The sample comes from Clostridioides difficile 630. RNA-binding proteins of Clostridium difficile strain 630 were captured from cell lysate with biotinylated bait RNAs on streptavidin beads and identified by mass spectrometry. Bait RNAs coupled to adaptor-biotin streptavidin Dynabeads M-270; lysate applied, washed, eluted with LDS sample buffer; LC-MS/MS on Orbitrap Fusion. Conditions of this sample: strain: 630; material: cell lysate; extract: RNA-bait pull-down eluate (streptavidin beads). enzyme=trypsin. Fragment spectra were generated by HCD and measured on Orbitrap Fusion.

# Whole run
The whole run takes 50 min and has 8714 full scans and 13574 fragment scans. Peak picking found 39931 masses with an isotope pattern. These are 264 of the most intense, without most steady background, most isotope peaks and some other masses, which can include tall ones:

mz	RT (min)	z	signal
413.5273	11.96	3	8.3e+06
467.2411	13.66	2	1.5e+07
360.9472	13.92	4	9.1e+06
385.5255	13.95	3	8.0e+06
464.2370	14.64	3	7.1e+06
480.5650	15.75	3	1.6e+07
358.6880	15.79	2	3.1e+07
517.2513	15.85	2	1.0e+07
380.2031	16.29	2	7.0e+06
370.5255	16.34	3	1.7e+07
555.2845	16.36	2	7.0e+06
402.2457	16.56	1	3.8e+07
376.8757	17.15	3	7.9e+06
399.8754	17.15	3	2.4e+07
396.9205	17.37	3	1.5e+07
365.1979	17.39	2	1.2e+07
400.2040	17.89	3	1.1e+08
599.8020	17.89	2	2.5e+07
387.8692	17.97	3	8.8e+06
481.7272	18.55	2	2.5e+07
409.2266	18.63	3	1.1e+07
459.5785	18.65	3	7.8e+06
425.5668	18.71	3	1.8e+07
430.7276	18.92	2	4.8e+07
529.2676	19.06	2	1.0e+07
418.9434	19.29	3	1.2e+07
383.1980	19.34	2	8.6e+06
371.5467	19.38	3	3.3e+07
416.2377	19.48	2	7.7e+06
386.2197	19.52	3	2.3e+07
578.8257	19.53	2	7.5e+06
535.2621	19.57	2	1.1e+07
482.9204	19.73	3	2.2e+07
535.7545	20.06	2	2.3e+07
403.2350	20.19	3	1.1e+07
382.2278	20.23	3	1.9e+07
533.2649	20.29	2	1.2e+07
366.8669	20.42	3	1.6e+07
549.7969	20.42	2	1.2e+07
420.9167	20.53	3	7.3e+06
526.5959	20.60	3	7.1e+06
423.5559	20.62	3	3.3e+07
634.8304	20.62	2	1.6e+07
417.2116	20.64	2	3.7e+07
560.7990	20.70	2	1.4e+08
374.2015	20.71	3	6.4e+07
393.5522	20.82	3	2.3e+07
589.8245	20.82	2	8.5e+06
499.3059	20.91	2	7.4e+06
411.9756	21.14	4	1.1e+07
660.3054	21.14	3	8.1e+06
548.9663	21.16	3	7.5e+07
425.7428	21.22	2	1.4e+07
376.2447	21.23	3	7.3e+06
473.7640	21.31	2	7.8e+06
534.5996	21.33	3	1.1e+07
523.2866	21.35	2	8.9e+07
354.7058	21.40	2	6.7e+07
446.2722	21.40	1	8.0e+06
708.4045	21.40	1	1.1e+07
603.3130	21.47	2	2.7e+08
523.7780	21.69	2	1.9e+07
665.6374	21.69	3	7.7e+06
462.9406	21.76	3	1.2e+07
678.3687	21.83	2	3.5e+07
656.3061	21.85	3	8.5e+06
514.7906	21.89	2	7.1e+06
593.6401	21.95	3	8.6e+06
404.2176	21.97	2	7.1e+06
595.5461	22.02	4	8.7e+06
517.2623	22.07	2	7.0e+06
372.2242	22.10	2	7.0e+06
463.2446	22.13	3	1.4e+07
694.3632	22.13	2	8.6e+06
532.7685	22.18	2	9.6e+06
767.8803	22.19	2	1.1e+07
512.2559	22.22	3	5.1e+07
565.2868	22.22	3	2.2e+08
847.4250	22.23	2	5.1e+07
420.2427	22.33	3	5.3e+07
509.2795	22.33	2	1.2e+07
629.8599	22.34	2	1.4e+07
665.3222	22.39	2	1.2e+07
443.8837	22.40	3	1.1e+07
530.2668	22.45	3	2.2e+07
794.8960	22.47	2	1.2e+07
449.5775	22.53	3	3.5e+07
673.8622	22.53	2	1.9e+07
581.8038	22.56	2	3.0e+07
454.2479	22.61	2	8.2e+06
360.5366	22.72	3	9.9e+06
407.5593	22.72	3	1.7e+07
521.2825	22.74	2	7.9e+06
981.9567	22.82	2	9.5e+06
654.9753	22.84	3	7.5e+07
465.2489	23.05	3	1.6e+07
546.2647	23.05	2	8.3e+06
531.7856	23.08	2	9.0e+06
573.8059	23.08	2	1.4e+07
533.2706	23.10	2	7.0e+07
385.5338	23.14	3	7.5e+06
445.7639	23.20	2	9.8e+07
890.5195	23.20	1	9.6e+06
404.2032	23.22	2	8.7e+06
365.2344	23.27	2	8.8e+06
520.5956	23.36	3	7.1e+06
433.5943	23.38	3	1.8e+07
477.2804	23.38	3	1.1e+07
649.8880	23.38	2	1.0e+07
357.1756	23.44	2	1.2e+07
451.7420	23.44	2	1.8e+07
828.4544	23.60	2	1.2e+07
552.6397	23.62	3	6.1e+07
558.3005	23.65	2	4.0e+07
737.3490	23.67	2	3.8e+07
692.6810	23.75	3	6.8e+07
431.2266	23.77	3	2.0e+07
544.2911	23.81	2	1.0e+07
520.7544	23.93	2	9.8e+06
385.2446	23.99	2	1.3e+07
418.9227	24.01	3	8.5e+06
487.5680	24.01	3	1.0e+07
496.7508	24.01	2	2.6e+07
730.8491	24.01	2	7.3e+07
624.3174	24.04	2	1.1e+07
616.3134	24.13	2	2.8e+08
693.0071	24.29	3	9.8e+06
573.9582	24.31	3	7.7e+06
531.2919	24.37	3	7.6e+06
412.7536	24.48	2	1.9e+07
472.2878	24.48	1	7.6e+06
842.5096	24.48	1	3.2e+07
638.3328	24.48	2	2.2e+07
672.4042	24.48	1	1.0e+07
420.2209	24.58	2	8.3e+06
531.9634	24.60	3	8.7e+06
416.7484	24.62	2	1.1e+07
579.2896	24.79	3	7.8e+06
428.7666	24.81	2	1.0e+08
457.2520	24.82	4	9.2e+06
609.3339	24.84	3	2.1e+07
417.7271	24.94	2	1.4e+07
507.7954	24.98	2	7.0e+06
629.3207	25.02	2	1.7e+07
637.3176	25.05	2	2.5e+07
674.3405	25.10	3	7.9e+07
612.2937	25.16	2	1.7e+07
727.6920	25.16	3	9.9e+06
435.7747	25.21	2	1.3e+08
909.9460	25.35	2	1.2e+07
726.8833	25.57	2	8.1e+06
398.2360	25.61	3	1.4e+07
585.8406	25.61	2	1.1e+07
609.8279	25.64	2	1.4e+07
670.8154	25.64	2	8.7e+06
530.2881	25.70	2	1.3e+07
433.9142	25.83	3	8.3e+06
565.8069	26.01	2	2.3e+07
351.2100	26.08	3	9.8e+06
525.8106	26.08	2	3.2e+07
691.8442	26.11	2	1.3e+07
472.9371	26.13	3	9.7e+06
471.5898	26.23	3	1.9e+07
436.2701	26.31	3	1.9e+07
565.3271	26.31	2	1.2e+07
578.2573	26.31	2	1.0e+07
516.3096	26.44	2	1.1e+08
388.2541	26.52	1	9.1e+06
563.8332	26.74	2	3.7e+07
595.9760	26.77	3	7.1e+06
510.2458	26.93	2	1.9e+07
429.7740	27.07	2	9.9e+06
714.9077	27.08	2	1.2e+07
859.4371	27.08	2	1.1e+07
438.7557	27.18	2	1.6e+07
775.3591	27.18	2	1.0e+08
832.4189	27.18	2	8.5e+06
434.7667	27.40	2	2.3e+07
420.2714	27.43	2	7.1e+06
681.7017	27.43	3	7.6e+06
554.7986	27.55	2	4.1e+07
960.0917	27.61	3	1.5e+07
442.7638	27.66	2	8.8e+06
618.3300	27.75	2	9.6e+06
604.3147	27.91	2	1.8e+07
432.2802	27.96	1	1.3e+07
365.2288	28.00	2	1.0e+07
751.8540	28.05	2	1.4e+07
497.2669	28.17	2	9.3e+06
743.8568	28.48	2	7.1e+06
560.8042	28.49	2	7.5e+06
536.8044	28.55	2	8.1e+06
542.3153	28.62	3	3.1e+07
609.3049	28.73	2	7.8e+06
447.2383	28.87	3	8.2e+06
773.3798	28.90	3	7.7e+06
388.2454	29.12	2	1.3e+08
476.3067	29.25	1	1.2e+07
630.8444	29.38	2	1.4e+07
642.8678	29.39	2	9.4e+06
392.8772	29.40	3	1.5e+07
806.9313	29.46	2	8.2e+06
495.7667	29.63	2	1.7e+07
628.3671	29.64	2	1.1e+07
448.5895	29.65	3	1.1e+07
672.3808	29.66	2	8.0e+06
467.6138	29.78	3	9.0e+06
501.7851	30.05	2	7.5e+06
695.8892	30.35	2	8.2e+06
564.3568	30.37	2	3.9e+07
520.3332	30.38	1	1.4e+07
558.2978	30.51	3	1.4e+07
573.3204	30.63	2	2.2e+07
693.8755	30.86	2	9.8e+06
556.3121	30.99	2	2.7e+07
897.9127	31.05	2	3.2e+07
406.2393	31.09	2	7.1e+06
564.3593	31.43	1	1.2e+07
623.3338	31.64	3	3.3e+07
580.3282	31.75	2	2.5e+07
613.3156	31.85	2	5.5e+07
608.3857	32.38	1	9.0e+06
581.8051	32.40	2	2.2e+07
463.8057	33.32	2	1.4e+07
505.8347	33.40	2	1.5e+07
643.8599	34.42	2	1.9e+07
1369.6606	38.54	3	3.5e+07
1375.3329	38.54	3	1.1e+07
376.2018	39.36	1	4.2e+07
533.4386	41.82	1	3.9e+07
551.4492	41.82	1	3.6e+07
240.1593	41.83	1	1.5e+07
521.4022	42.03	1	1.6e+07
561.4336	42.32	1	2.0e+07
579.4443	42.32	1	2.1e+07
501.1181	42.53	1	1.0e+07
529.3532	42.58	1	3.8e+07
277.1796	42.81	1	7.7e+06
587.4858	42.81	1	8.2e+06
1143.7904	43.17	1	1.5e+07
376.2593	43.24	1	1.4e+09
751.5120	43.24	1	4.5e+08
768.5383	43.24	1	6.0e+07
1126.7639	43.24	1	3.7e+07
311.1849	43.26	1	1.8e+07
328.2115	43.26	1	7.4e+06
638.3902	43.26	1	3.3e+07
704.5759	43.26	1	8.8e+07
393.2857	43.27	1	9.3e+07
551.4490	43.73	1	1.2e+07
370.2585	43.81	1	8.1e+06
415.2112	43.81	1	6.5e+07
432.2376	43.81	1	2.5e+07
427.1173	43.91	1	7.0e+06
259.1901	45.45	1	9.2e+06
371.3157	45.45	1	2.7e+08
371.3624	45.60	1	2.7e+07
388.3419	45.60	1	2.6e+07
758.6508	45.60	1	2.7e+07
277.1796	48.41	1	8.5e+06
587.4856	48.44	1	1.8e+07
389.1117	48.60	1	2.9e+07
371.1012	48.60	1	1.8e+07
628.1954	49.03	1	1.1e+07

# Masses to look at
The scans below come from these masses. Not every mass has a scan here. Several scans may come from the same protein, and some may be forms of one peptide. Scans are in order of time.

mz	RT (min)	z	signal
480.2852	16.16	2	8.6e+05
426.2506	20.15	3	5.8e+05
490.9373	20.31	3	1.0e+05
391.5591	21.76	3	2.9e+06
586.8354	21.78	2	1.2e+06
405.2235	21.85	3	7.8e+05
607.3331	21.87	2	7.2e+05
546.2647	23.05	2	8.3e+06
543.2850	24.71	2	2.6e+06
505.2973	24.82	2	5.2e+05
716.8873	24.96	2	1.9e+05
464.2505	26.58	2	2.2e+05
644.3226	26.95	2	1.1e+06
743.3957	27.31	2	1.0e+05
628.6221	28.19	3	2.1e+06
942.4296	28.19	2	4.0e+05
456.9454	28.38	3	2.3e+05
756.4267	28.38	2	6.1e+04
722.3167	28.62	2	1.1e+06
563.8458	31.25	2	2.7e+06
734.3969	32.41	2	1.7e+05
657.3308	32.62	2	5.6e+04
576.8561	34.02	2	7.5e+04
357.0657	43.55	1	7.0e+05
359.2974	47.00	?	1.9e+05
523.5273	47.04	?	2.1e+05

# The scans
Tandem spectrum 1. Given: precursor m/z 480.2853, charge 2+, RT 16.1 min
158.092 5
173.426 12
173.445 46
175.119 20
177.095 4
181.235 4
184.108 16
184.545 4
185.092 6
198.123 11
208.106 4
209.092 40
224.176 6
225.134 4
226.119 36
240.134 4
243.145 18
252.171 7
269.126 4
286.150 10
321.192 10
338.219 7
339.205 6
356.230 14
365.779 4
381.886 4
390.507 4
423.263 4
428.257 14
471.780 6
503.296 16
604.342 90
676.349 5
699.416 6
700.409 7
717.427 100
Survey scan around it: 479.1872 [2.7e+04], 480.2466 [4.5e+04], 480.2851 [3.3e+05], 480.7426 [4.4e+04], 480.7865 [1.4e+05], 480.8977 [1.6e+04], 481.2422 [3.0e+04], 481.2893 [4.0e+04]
Peak labels: y1-NH3+ (158.092) | y1+ (175.119) | b2-H2O+ (225.134) | b2-NH3+ (226.119) | b2+ (243.145) | y2-NH3+ (286.150) | b3-H2O+ (338.219) | b3-NH3+ (339.205) | b3+ (356.230) | y7++ (423.263) | y4+ (503.296) | y5+ (604.342) | y6-H2O+ (699.416) | y6+ (717.427)
What it could be:
#1 NKLTTVQR (prob. 0.99)
From: Transcriptional regulator, RpiR family (CD630_20480, Q188B6)

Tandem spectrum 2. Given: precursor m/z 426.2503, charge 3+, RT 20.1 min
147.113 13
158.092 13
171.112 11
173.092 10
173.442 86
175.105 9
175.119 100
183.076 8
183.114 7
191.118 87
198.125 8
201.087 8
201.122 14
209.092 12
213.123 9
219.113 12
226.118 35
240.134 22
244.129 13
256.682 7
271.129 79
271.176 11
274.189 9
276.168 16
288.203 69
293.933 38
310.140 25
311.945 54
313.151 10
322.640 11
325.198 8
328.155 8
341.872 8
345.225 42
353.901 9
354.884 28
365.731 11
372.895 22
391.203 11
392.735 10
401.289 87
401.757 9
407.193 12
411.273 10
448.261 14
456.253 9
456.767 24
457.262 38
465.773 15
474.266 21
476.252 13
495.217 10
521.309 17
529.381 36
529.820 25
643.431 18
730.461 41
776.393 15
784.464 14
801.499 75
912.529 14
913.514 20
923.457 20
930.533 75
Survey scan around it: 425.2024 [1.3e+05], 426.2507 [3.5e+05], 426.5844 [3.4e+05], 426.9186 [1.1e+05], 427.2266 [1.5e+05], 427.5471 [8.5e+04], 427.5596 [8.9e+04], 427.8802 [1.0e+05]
Peak labels: y1-NH3+ (158.092) | internal EA-CO (173.092) | y1+ (175.119) | internal EA-H2O (183.076) | a2+ (191.118) | internal EA (201.087) | b2+ (219.113) | y4-NH3++ (256.682) | y2-NH3+ (271.176) | y2+ (288.203) | y6++ (365.731) | y7-NH3++ (392.735) | y3+ (401.289) | y8-H2O++ (456.767) | y8-NH3++ (457.262) | y8++ (465.773) | b4+ (476.252) | y9-NH3++ (521.309) | y4+ (529.381) | y9++ (529.820) | y5+ (643.431) | y6+ (730.461) | y7-NH3+ (784.464) | y7+ (801.499) | y8-H2O+ (912.529) | y8-NH3+ (913.514) | y8+ (930.533)
What it could be:
#1 AFKEASNKLLR (prob. 0.99)
From: Transcriptional regulator, RpiR family (CD630_20480, Q188B6)

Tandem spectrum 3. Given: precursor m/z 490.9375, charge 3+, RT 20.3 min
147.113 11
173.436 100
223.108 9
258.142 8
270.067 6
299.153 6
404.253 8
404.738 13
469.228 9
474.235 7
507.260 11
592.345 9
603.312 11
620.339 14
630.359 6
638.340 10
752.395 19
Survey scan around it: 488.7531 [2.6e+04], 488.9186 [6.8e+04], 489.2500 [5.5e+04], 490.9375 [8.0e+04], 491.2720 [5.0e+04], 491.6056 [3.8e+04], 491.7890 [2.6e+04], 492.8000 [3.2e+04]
Peak labels: y1+ (147.113) | y2-H2O+ (258.142) | y3+ (404.253) | b4+ (507.260) | a5+ (592.345) | b5-NH3+ (603.312) | b5+ (620.339) | y5+ (638.340) | y6+ (752.395)
What it could be:
#1 KSYQIVNYAKEK (prob. 0.99)
From: Transcriptional regulator, RpiR family (CD630_20480, Q188B6)

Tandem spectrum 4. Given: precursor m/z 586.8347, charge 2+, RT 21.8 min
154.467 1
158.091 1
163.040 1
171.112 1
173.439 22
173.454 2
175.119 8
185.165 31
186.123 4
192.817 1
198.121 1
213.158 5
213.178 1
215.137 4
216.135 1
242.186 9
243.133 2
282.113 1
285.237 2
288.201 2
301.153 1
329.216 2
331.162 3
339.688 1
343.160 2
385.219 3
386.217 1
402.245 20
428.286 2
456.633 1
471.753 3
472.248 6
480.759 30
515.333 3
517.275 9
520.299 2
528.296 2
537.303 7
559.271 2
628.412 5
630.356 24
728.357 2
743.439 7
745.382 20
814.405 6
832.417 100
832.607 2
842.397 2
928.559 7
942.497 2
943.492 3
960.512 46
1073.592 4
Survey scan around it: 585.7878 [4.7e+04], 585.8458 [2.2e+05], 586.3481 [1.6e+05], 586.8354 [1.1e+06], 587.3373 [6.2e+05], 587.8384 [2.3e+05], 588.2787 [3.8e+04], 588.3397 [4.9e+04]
Peak labels: y1-NH3+ (158.091) | y1+ (175.119) | a2+ (185.165) | b2+ (213.158) | internal KS (216.135) | internal LK (242.186) | y2+ (288.201) | internal LKS (329.216) | internal KSD (331.162) | internal IDN (343.160) | y3-NH3+ (385.219) | b7++ (386.217) | y3+ (402.245) | b4+ (428.286) | y8-H2O++ (471.753) | y8-NH3++ (472.248) | y8++ (480.759) | y4+ (517.275) | y9-H2O++ (528.296) | y9++ (537.303) | y5+ (630.356) | y6-NH3+ (728.357) | y6+ (745.382) | y7-H2O+ (814.405) | y7+ (832.417) | y8-H2O+ (942.497) | y8-NH3+ (943.492) | y8+ (960.512) | y9+ (1073.592)
What it could be:
#1 VLKSDIDNIR (prob. 0.99)
From: Transcriptional regulator, RpiR family (CD630_20480, Q188B6)
Looks chimeric with: IEGKDIIVQR/2 at m/z 585.85, with b2+ (243.133) | y4+ (515.333) | y5+ (628.412) | y6+ (743.439) | y8+ (928.559)

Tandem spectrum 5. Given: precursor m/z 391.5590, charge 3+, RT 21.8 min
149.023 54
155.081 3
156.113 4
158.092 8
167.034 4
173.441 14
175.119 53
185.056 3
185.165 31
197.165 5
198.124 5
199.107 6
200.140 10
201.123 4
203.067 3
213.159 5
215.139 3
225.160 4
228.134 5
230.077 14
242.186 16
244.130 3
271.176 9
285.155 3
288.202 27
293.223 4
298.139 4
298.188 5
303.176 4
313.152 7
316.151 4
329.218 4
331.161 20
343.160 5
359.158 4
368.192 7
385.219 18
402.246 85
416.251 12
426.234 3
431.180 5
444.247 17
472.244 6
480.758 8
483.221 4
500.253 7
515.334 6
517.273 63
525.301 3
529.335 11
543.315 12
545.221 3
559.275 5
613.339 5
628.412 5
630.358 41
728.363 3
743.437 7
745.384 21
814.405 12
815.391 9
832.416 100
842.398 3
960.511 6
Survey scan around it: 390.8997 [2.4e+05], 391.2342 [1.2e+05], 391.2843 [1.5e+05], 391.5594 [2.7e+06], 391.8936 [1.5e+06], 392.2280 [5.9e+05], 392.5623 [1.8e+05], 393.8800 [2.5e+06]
Same neutral mass as scan 4, at another charge and at about the same time. The peaks in common include scan 4's y2+, y3+, y4+, y5+, y6+, y7+, y8+ and y8++.
Peak labels: y1-NH3+ (158.092) | y1+ (175.119) | internal SD-H2O (185.056) | a2+ (185.165) | internal NI-CO (200.140) | internal SD (203.067) | b2+ (213.159) | internal NI (228.134) | internal DN (230.077) | internal LK (242.186) | y2-NH3+ (271.176) | y2+ (288.202) | internal SDI-H2O (298.139) | internal KSD-H2O (313.152) | internal SDI (316.151) | internal LKS (329.218) | internal KSD (331.161) | internal IDN (343.160) | y3-NH3+ (385.219) | y3+ (402.246) | internal SDID (431.180) | internal LKSD (444.247) | y8-NH3++ (472.244) | y8++ (480.758) | y4+ (517.273) | b5-H2O+ (525.301) | b5+ (543.315) | y5+ (630.358) | y6-NH3+ (728.363) | y6+ (745.384) | y7-H2O+ (814.405) | y7-NH3+ (815.391) | y7+ (832.416) | y8+ (960.511)
What it could be:
#1 VLKSDIDNIR (prob. 0.99)
From: Transcriptional regulator, RpiR family (CD630_20480, Q188B6)

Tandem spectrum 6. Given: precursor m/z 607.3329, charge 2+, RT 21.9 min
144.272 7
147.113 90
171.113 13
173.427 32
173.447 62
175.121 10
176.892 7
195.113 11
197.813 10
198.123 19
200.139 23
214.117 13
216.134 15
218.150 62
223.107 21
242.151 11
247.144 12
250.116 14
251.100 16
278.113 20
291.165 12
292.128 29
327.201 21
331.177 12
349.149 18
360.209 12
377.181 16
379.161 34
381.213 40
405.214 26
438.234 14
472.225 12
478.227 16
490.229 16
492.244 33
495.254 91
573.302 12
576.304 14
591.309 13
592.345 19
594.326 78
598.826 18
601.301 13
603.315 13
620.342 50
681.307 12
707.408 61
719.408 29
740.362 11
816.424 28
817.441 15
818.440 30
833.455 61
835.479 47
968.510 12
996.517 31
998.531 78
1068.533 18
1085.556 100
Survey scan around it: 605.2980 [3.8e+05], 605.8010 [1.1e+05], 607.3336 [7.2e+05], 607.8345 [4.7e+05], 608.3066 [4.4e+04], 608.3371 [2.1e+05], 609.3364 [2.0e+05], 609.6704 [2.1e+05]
Against scan 3, this peptide measures about 257.14 Da lighter. Recurring here: that scan's b5+ and y1+. Moved by the same mass: that scan's y6+ to 495.254 (y4+ here).
Peak labels: y1+ (147.113) | b2-H2O+ (198.123) | y2-H2O+ (200.139) | internal VN (214.117) | b2+ (216.134) | y2+ (218.150) | internal SY-CO (223.107) | internal QI (242.151) | internal SY (251.100) | internal NY (278.113) | internal YQ (292.128) | internal IVN (327.201) | internal NYA (349.149) | b6++ (360.209) | internal VNY (377.181) | internal SYQ (379.161) | y3+ (381.213) | internal YQI (405.214) | y4-NH3+ (478.227) | b4-NH3+ (490.229) | internal SYQI (492.244) | y4+ (495.254) | a5+ (592.345) | y5+ (594.326) | p-NH3++ (598.826) | b5-NH3+ (603.315) | b5+ (620.342) | y6+ (707.408) | b6+ (719.408) | b7-NH3+ (816.424) | y7-NH3+ (818.440) | b7+ (833.455) | b8+ (996.517) | y8+ (998.531) | y9-NH3+ (1068.533) | y9+ (1085.556)
What it could be:
#1 KSYQIVNYAK (prob. 0.99)
From: Transcriptional regulator, RpiR family (CD630_20480, Q188B6)

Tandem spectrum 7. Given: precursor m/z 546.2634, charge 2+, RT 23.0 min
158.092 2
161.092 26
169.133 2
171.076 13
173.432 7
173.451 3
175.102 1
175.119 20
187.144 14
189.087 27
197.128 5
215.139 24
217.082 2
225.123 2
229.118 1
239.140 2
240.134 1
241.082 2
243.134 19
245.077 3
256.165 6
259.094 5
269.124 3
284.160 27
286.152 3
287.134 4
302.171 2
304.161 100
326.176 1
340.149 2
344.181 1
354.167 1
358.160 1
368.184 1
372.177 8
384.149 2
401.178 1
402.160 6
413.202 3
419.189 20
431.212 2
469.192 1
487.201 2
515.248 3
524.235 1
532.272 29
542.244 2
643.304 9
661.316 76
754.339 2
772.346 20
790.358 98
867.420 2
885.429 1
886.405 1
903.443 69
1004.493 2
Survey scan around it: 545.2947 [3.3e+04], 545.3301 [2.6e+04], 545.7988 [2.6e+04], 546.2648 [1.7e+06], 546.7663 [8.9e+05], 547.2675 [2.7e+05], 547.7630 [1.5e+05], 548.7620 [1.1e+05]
Peak labels: y1-NH3+ (158.092) | a2+ (161.092) | b2-H2O+ (171.076) | y1+ (175.119) | internal TL-CO (187.144) | b2+ (189.087) | internal TL-H2O (197.128) | internal TL (215.139) | internal DE-CO (217.082) | internal LE-H2O (225.123) | internal ID (229.118) | internal EE-H2O (241.082) | internal LE (243.134) | internal DE (245.077) | internal EE (259.094) | b3-H2O+ (284.160) | y2-H2O+ (286.152) | y2-NH3+ (287.134) | b3+ (302.171) | y2+ (304.161) | internal EID-H2O (340.149) | internal TLE (344.181) | internal LEE-H2O (354.167) | internal EID (358.160) | internal LEE (372.177) | y3-H2O+ (401.178) | y3-NH3+ (402.160) | b4-H2O+ (413.202) | y3+ (419.189) | b4+ (431.212) | internal EEID (487.201) | y4-NH3+ (515.248) | y4+ (532.272) | b5-H2O+ (542.244) | y5-H2O+ (643.304) | y5+ (661.316) | y6-H2O+ (772.346) | y6+ (790.358) | y7-H2O+ (885.429) | y7+ (903.443) | y8+ (1004.493)
What it could be:
#1 STLEEIDER (prob. 0.99)
From: Transcriptional regulator, RpiR family (CD630_20480, Q188B6)

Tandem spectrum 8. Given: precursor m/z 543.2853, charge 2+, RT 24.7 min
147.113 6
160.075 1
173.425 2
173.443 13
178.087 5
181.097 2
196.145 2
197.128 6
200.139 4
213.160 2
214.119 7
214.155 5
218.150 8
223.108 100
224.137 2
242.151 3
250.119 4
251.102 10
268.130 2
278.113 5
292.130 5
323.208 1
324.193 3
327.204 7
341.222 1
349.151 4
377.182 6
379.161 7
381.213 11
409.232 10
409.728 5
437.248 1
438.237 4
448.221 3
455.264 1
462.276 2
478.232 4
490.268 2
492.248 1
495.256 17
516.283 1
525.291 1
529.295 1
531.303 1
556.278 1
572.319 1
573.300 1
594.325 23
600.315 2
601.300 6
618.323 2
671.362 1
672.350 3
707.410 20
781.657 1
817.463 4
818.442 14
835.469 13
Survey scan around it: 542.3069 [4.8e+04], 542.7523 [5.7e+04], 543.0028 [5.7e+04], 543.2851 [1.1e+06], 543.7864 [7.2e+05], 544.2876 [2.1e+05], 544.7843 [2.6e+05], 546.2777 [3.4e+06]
Against scan 6, the neutral mass is about 128.10 Da lighter. Recurring here: that scan's y1+, y2+, y3+, y4+, y5+ and y6+. Shifted by that mass: scan 6's b5+ to 492.248 (b4+ here).
Peak labels: y1+ (147.113) | y2-H2O+ (200.139) | internal IV (213.160) | internal VN (214.119) | internal QI-CO (214.155) | y2+ (218.150) | a2+ (223.108) | internal QI (242.151) | internal NY-CO (250.119) | b2+ (251.102) | internal NY (278.113) | internal YQ (292.130) | internal IVN (327.204) | internal NYA (349.151) | internal VNY (377.182) | b3+ (379.161) | y3+ (381.213) | y7-NH3++ (409.728) | internal VNYA (448.221) | internal QIVN (455.264) | y4-NH3+ (478.232) | internal IVNY (490.268) | b4+ (492.248) | y4+ (495.256) | b5-H2O+ (573.300) | y5+ (594.325) | y6+ (707.410) | y7-NH3+ (818.442) | y7+ (835.469)
What it could be:
#1 SYQIVNYAK (prob. 0.99)
From: Transcriptional regulator, RpiR family (CD630_20480, Q188B6)

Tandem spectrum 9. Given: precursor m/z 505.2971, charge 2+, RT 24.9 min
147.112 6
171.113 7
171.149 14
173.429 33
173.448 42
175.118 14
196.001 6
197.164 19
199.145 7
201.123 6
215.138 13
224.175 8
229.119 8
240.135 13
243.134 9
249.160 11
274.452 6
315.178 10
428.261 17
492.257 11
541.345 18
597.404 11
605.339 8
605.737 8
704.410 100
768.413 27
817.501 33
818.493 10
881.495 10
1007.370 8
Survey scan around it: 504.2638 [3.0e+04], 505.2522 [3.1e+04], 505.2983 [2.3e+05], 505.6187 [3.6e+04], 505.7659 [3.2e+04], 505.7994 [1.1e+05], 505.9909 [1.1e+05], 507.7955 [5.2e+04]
Peak labels: y1+ (175.118) | b2-H2O+ (224.175) | y3-CH4SO+ (315.178) | y4-CH4SO+ (428.261) | y4+ (492.257) | y5-CH4SO+ (541.345) | y5+ (605.339) | y6-CH4SO+ (704.410) | y6+ (768.413) | y7+ (881.495)
What it could be:
#1 KIYILGM[+15.9949]R (prob. 0.95)
From: Transcriptional regulator, RpiR family (CD630_20480, Q188B6)

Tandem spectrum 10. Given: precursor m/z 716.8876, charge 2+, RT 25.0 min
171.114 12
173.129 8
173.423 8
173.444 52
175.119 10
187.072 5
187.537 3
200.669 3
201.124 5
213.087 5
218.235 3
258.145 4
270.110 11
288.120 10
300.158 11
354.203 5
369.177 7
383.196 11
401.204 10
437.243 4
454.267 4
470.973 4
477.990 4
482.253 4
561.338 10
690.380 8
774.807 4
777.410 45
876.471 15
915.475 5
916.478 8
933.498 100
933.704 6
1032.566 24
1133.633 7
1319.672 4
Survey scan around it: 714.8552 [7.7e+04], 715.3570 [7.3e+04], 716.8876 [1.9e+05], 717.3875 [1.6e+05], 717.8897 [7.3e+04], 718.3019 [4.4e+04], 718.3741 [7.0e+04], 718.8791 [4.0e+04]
Peak labels: b2+ (171.114) | internal TV-CO (173.129) | y1+ (175.119) | internal GE (187.072) | internal TV (201.124) | internal TVG (258.145) | internal GET-H2O (270.110) | internal GET (288.120) | b3+ (300.158) | b4-H2O+ (383.196) | b4+ (401.204) | b5-H2O+ (482.253) | y5+ (561.338) | y6+ (690.380) | y7+ (777.410) | y8+ (876.471) | y9-H2O+ (915.475) | y9-NH3+ (916.478) | y9+ (933.498) | y10+ (1032.566) | y11+ (1133.633) | y13+ (1319.672)
What it could be:
#1 LGETVGVSESTVVR (prob. 0.99)
From: Transcriptional regulator, RpiR family (CD630_20480, Q188B6)

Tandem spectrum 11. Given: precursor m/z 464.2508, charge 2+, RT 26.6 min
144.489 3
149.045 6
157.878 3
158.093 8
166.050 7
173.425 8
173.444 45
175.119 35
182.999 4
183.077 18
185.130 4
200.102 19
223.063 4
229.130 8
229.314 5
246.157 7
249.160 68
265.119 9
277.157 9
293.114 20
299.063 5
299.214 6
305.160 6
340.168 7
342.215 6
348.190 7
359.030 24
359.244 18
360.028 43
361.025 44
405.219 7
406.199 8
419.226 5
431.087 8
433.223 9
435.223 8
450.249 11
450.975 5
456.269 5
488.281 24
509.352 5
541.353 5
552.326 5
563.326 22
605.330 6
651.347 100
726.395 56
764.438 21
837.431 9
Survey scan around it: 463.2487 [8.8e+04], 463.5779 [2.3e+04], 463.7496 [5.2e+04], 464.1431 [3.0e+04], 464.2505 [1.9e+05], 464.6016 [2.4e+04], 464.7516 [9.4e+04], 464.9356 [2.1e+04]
Peak labels: y1-NH3+ (158.093) | y1+ (175.119) | y2-NH3+ (229.130) | y2+ (246.157) | a2+ (249.160) | b2+ (277.157) | y3-NH3+ (342.215) | y3+ (359.244) | internal LYE (406.199) | y4+ (488.281) | y5+ (651.347) | y6+ (764.438)
What it could be:
#1 YLYEIAR (prob. 0.99)
From: Albumin (ALB, P02769, Bos taurus), a common contaminant

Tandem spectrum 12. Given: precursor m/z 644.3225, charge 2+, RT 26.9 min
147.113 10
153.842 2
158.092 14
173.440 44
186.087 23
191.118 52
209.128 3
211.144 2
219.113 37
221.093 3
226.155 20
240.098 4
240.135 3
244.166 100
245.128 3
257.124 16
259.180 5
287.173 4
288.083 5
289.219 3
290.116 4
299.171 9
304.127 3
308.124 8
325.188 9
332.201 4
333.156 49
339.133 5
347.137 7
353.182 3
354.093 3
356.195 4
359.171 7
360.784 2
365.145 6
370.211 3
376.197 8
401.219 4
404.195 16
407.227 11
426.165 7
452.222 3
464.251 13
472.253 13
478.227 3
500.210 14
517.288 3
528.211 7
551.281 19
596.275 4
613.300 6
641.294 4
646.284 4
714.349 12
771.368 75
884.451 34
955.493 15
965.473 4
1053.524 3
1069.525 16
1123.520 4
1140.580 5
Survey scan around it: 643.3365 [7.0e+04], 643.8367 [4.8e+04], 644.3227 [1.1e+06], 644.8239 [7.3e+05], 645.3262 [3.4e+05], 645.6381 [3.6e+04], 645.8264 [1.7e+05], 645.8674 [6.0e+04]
Peak labels: y1+ (147.113) | internal AN-CO (158.092) | internal AN (186.087) | a2+ (191.118) | b2+ (219.113) | internal GY (221.093) | y2-H2O+ (226.155) | y2+ (244.166) | internal ANA (257.124) | internal GYS-H2O (290.116) | internal NAL (299.171) | internal GYS (308.124) | b3+ (333.156) | internal NALG (356.195) | internal GYSG (365.145) | internal ANAL (370.211) | a4+ (376.197) | b4+ (404.195) | y3+ (407.227) | y4+ (464.251) | y5+ (551.281) | y6+ (714.349) | y7+ (771.368) | y8+ (884.451) | y9+ (955.493) | y10+ (1069.525) | b11-H2O+ (1123.520) | y11+ (1140.580)
What it could be:
#1 FANALGYSGYPK (prob. 0.99)
From: Transcriptional regulator, RpiR family (CD630_20480, Q188B6)

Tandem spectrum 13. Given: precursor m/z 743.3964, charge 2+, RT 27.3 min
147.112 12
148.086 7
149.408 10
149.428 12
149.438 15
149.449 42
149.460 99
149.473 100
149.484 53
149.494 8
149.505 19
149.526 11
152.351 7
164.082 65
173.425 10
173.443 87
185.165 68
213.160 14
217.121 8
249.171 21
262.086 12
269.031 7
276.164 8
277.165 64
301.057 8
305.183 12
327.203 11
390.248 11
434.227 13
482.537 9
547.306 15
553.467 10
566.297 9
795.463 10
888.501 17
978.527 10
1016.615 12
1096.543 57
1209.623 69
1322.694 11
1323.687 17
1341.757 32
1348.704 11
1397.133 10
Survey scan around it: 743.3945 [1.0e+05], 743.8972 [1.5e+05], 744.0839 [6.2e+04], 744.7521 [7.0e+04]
Peak labels: b1+ (164.082) | a2+ (249.171) | y2+ (276.164) | b2+ (277.165) | b3+ (390.248) | y9+ (1096.543) | y10+ (1209.623) | y11+ (1322.694) | y11+ iso1 (1323.687)
What it could be:
#1 [+26.0157]-HLISNIQSQYTR (prob. 0.30)
From: Transcriptional regulator, RpiR family (CD630_20480, Q188B6), if the peptide is right

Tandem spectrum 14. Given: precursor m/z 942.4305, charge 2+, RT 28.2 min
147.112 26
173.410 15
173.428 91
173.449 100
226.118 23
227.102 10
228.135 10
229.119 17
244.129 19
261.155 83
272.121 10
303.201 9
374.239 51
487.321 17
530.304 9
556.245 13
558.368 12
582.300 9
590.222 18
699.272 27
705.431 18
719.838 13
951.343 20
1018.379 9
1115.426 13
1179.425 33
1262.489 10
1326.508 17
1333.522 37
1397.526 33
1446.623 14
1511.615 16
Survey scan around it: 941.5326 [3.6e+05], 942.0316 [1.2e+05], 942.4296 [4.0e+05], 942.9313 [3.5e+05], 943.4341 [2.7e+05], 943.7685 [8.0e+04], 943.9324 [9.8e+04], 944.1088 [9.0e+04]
Peak labels: y1+ (147.112) | internal LN (228.135) | b2+ (229.119) | y2-NH3+ (244.129) | y2+ (261.155) | y3+ (374.239) | y4+ (487.321) | y5+ (558.368) | b10++ (590.222) | b6+ (699.272) | y6+ (705.431) | b10-CH4SO+ (1115.426) | b10+ (1179.425) | b11-CH4SO+ (1262.489) | b11+ (1326.508) | b12+ (1397.526) | b13-CH4SO+ (1446.623)
What it could be:
#1 VEM[+15.9949]AHDYSDDFAILNK (prob. 0.99)
From: Transcriptional regulator, RpiR family (CD630_20480, Q188B6)

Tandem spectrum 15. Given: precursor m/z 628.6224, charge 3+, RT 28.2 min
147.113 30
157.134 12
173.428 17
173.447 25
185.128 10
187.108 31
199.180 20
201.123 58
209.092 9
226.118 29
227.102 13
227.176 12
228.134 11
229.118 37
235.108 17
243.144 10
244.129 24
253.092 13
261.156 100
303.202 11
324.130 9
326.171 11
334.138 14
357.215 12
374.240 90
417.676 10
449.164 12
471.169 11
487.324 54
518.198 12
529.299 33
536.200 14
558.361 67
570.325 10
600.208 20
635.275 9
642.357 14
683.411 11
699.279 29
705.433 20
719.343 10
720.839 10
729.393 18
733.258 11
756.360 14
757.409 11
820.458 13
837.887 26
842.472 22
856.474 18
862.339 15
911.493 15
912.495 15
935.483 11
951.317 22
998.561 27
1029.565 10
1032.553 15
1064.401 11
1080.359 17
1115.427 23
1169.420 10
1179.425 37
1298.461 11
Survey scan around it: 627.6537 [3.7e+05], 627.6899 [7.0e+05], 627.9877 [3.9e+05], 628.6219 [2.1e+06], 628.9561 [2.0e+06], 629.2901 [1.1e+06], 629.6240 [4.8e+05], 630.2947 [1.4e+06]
The same neutral mass as scan 14, in a different charge state and at about the same time. Recurring here: that scan's b6+, b10+, y1+, y2+, y3+, y4+, y5+ and y6+.
Peak labels: y1+ (147.113) | internal AI-CO (157.134) | internal AI (185.128) | internal IL-CO (199.180) | a2+ (201.123) | internal IL (227.176) | internal LN (228.134) | b2+ (229.118) | y2-H2O+ (243.144) | y2-NH3+ (244.129) | internal HD (253.092) | y2+ (261.156) | internal AHD (324.130) | internal DFA (334.138) | y3-NH3+ (357.215) | y3+ (374.240) | internal DDFA (449.164) | internal M[+15.9949]AHD (471.169) | y4+ (487.324) | y5+ (558.361) | b6-CH4SO+ (635.275) | b6+ (699.279) | y6+ (705.433) | y7+ (820.458) | b7+ (862.339) | y8+ (935.483) | b9+ (1064.401) | b10-CH4SO+ (1115.427) | b10+ (1179.425)
What it could be:
#1 VEM[+15.9949]AHDYSDDFAILNK (prob. 0.99)
From: Transcriptional regulator, RpiR family (CD630_20480, Q188B6)
Looks chimeric with: KAQELINNIVVEPEVGK/3 at m/z 627.36, with y3+ (303.202) | y5+ (529.299) | b5+ (570.325) | b6+ (683.411) | y7+ (757.409) | y8+ (856.474) | b8+ (911.493)

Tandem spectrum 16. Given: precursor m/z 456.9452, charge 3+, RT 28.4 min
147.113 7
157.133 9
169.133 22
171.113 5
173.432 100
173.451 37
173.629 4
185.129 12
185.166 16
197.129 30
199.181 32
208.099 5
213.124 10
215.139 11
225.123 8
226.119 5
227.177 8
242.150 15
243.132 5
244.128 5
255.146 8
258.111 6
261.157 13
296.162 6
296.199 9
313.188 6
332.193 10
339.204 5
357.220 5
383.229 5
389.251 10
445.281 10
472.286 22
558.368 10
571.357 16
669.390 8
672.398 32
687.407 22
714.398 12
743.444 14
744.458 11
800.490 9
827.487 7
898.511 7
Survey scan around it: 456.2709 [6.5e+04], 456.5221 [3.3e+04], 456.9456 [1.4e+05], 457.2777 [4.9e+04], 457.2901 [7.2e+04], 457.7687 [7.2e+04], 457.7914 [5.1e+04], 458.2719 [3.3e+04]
Peak labels: y1+ (147.113) | b2-NH3+ (225.123) | b2+ (242.150) | y2-NH3+ (244.128) | y2+ (261.157) | b3-NH3+ (296.162) | b3+ (313.188) | y3+ (389.251) | y6+ (744.458)
What it could be:
#1 LQAALQELIKNK (prob. 0.90)
From: Transcriptional regulator, RpiR family (CD630_20480, Q188B6)

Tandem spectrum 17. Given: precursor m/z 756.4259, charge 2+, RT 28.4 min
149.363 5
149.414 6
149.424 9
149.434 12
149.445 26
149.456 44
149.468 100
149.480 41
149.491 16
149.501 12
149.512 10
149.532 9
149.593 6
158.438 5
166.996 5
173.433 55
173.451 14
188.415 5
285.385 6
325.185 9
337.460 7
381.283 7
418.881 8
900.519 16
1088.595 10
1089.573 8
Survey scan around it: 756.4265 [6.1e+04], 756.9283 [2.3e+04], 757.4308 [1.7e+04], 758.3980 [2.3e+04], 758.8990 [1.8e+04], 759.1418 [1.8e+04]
Peak labels: b3+ (325.185) | y8+ (900.519) | y10+ (1088.595)
What it could be:
#1 VPQVSTPTLVEVSR (prob. 0.60)
From: Albumin (ALB, P02769, Bos taurus), a common contaminant, if the peptide is right

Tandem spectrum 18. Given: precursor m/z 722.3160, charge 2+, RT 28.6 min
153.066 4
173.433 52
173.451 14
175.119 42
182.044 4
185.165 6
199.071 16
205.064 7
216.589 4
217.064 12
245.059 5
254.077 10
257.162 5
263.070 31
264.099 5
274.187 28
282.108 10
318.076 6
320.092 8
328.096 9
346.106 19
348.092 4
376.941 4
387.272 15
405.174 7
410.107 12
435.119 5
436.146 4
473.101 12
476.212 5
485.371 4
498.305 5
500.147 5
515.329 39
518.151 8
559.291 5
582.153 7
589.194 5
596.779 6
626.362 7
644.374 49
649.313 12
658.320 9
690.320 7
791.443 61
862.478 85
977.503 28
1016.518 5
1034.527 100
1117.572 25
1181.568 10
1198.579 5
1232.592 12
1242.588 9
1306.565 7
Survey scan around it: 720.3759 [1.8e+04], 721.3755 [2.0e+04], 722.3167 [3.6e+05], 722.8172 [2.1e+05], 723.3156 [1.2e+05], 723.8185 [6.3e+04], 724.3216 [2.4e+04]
Peak labels: y1+ (175.119) | b2-CH4SO+ (199.071) | internal M[+15.9949]G (205.064) | b2-H2O+ (245.059) | y2-NH3+ (257.162) | b2+ (263.070) | y2+ (274.187) | internal DM[+15.9949]G (320.092) | b3-CH4SO+ (346.106) | y3+ (387.272) | internal FEQ (405.174) | b3+ (410.107) | internal DM[+15.9949]GD (435.119) | internal AFEQ (476.212) | y4-NH3+ (498.305) | y4+ (515.329) | b5+ (582.153) | b6-CH4SO+ (589.194) | y5-H2O+ (626.362) | y5+ (644.374) | p-CH4SO++ (690.320) | y6+ (791.443) | y7+ (862.478) | y8+ (977.503) | y9-H2O+ (1016.518) | y9+ (1034.527) | y10+ (1181.568) | y11-CH4SO+ (1232.592)
What it could be:
#1 M[+15.9949]DM[+15.9949]GDAFEQIVR (prob. 0.99)
From: Transcriptional regulator, RpiR family (CD630_20480, Q188B6)

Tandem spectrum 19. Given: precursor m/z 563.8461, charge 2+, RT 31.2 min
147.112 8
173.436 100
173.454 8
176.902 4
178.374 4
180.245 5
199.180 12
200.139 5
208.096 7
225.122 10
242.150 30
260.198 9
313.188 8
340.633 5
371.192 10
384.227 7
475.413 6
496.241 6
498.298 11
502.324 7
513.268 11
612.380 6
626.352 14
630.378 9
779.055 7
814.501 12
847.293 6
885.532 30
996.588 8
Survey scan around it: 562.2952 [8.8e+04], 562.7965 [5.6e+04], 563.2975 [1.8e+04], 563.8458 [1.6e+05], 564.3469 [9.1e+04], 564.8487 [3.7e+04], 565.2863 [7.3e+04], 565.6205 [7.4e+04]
Against scan 16, this peptide measures about 242.14 Da lighter. The peaks in common include scan 16's b2+, b3+ and y1+. Moved by the same mass: that scan's y6+ to 502.324 (y4+ here).
Peak labels: y1+ (147.112) | b2-NH3+ (225.122) | b2+ (242.150) | y2+ (260.198) | b3+ (313.188) | internal LQE (371.192) | b4+ (384.227) | y9-H2O++ (498.298) | y4+ (502.324) | y5-H2O+ (612.380) | y5+ (630.378) | y7+ (814.501) | y8+ (885.532) | y9-NH3+ (996.588)
What it could be:
#1 LQAALQELIK (prob. 0.99)
From: Transcriptional regulator, RpiR family (CD630_20480, Q188B6)

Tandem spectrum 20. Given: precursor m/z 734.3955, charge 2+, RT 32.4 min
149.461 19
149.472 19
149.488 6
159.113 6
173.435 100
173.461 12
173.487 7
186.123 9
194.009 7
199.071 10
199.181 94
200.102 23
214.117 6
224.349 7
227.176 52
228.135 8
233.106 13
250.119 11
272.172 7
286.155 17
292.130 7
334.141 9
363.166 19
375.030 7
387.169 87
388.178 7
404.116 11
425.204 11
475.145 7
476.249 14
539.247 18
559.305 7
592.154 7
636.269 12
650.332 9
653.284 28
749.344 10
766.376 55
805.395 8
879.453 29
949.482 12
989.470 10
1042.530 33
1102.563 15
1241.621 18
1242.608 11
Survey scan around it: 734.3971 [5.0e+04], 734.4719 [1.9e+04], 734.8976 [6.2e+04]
Peak labels: a2+ (199.181) | internal AQ (200.102) | b2+ (227.176) | internal LN (228.135) | internal QY (292.130) | internal AQY (363.166) | y3+ (425.204) | internal IAQY (476.249) | y4+ (539.247) | y5-NH3+ (636.269) | y5+ (653.284) | y6-NH3+ (749.344) | y6+ (766.376) | y7+ (879.453) | y8+ (1042.530) | y10+ (1241.621)
What it could be:
#1 LIAQYILNNYDK (prob. 0.99)
From: Transcriptional regulator, RpiR family (CD630_20480, Q188B6)

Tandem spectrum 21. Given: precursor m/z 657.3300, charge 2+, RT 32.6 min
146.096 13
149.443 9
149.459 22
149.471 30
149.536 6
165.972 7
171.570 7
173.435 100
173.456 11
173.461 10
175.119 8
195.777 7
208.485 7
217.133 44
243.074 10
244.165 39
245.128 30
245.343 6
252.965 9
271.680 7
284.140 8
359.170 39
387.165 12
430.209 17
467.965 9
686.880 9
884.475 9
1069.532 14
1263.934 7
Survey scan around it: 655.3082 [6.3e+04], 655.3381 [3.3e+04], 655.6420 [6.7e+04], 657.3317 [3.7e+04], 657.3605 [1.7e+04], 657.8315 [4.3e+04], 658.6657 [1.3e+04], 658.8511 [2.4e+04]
Peak labels: a1+ (146.096) | a2+ (217.133) | y2+ (244.165) | b2+ (245.128) | b3+ (359.170) | b4+ (430.209) | y10+ (1069.532)
What it could be:
#1 [+26.0157]-FANALGYSGYPK (prob. 0.40)
From: Transcriptional regulator, RpiR family (CD630_20480, Q188B6), if the peptide is right

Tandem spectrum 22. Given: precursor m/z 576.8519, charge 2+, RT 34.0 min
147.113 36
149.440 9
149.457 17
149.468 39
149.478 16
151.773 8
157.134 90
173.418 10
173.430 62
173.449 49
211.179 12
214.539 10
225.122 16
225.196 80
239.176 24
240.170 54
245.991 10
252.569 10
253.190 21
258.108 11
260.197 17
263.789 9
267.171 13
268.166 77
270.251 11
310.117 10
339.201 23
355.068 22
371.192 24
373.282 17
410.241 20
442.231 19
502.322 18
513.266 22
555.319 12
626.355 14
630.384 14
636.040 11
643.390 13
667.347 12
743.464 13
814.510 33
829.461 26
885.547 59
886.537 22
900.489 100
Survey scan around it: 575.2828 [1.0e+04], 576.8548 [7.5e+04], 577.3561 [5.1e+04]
Relative to scan 19, the neutral mass is about 26.01 Da heavier. Recurring here: that scan's y1+, y2+, y4+, y5+, y7+ and y8+. Shifted by that mass: scan 19's b2+ to 268.166, b3+ to 339.201, b4+ to 410.241.
Peak labels: y1+ (147.113) | a2+ (240.170) | y2+ (260.197) | b2+ (268.166) | b3+ (339.201) | internal LQE (371.192) | y3+ (373.282) | b4+ (410.241) | internal ALQE (442.231) | y4+ (502.322) | y5+ (630.384) | y6+ (743.464) | y7+ (814.510) | y8+ (885.547)
What it could be:
#1 [+26.0157]-LQAALQELIK (prob. 0.85)
From: Transcriptional regulator, RpiR family (CD630_20480, Q188B6)

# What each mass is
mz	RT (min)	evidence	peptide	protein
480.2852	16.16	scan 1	NKLTTVQR	Transcriptional regulator, RpiR family (Q188B6)
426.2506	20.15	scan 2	AFKEASNKLLR	Transcriptional regulator, RpiR family (Q188B6)
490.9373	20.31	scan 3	KSYQIVNYAKEK	Transcriptional regulator, RpiR family (Q188B6)
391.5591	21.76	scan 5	VLKSDIDNIR	Transcriptional regulator, RpiR family (Q188B6)
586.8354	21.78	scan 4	VLKSDIDNIR	Transcriptional regulator, RpiR family (Q188B6)
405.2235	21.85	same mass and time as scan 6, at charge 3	KSYQIVNYAK	Transcriptional regulator, RpiR family (Q188B6)
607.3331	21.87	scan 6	KSYQIVNYAK	Transcriptional regulator, RpiR family (Q188B6)
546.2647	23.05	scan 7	STLEEIDER	Transcriptional regulator, RpiR family (Q188B6)
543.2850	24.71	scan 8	SYQIVNYAK	Transcriptional regulator, RpiR family (Q188B6)
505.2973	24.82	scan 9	KIYILGM[+15.9949]R	Transcriptional regulator, RpiR family (Q188B6)
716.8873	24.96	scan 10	LGETVGVSESTVVR	Transcriptional regulator, RpiR family (Q188B6)
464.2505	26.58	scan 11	YLYEIAR	ALB of Bos taurus, a contaminant
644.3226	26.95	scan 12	FANALGYSGYPK	Transcriptional regulator, RpiR family (Q188B6)
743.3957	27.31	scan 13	[+26.0157]-HLISNIQSQYTR (only a guess)	Transcriptional regulator, RpiR family (Q188B6), if the peptide is right
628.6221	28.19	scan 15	VEM[+15.9949]AHDYSDDFAILNK	Transcriptional regulator, RpiR family (Q188B6)
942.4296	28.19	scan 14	VEM[+15.9949]AHDYSDDFAILNK	Transcriptional regulator, RpiR family (Q188B6)
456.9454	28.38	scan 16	LQAALQELIKNK	Transcriptional regulator, RpiR family (Q188B6)
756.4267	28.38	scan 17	VPQVSTPTLVEVSR (uncertain)	ALB of Bos taurus, a contaminant, if the peptide is right
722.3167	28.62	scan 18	M[+15.9949]DM[+15.9949]GDAFEQIVR	Transcriptional regulator, RpiR family (Q188B6)
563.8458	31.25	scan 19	LQAALQELIK	Transcriptional regulator, RpiR family (Q188B6)
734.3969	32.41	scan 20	LIAQYILNNYDK	Transcriptional regulator, RpiR family (Q188B6)
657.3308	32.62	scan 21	[+26.0157]-FANALGYSGYPK (only a guess)	Transcriptional regulator, RpiR family (Q188B6), if the peptide is right
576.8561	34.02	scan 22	[+26.0157]-LQAALQELIK	Transcriptional regulator, RpiR family (Q188B6)
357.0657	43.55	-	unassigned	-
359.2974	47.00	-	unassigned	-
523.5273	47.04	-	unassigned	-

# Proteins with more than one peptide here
- Scans 1, 2, 3, 4, 5, 6, 7, 8, 9, 10, 12, 14, 15, 16, 18, 19, 20 and 22: 15 peptides of Transcriptional regulator, RpiR family (CD630_20480, Q188B6). These scans cover residues 30-41, 50-139, 142-149, 174-185 and 203-214 of its 290 residues. Scans 13 and 21 may belong here too.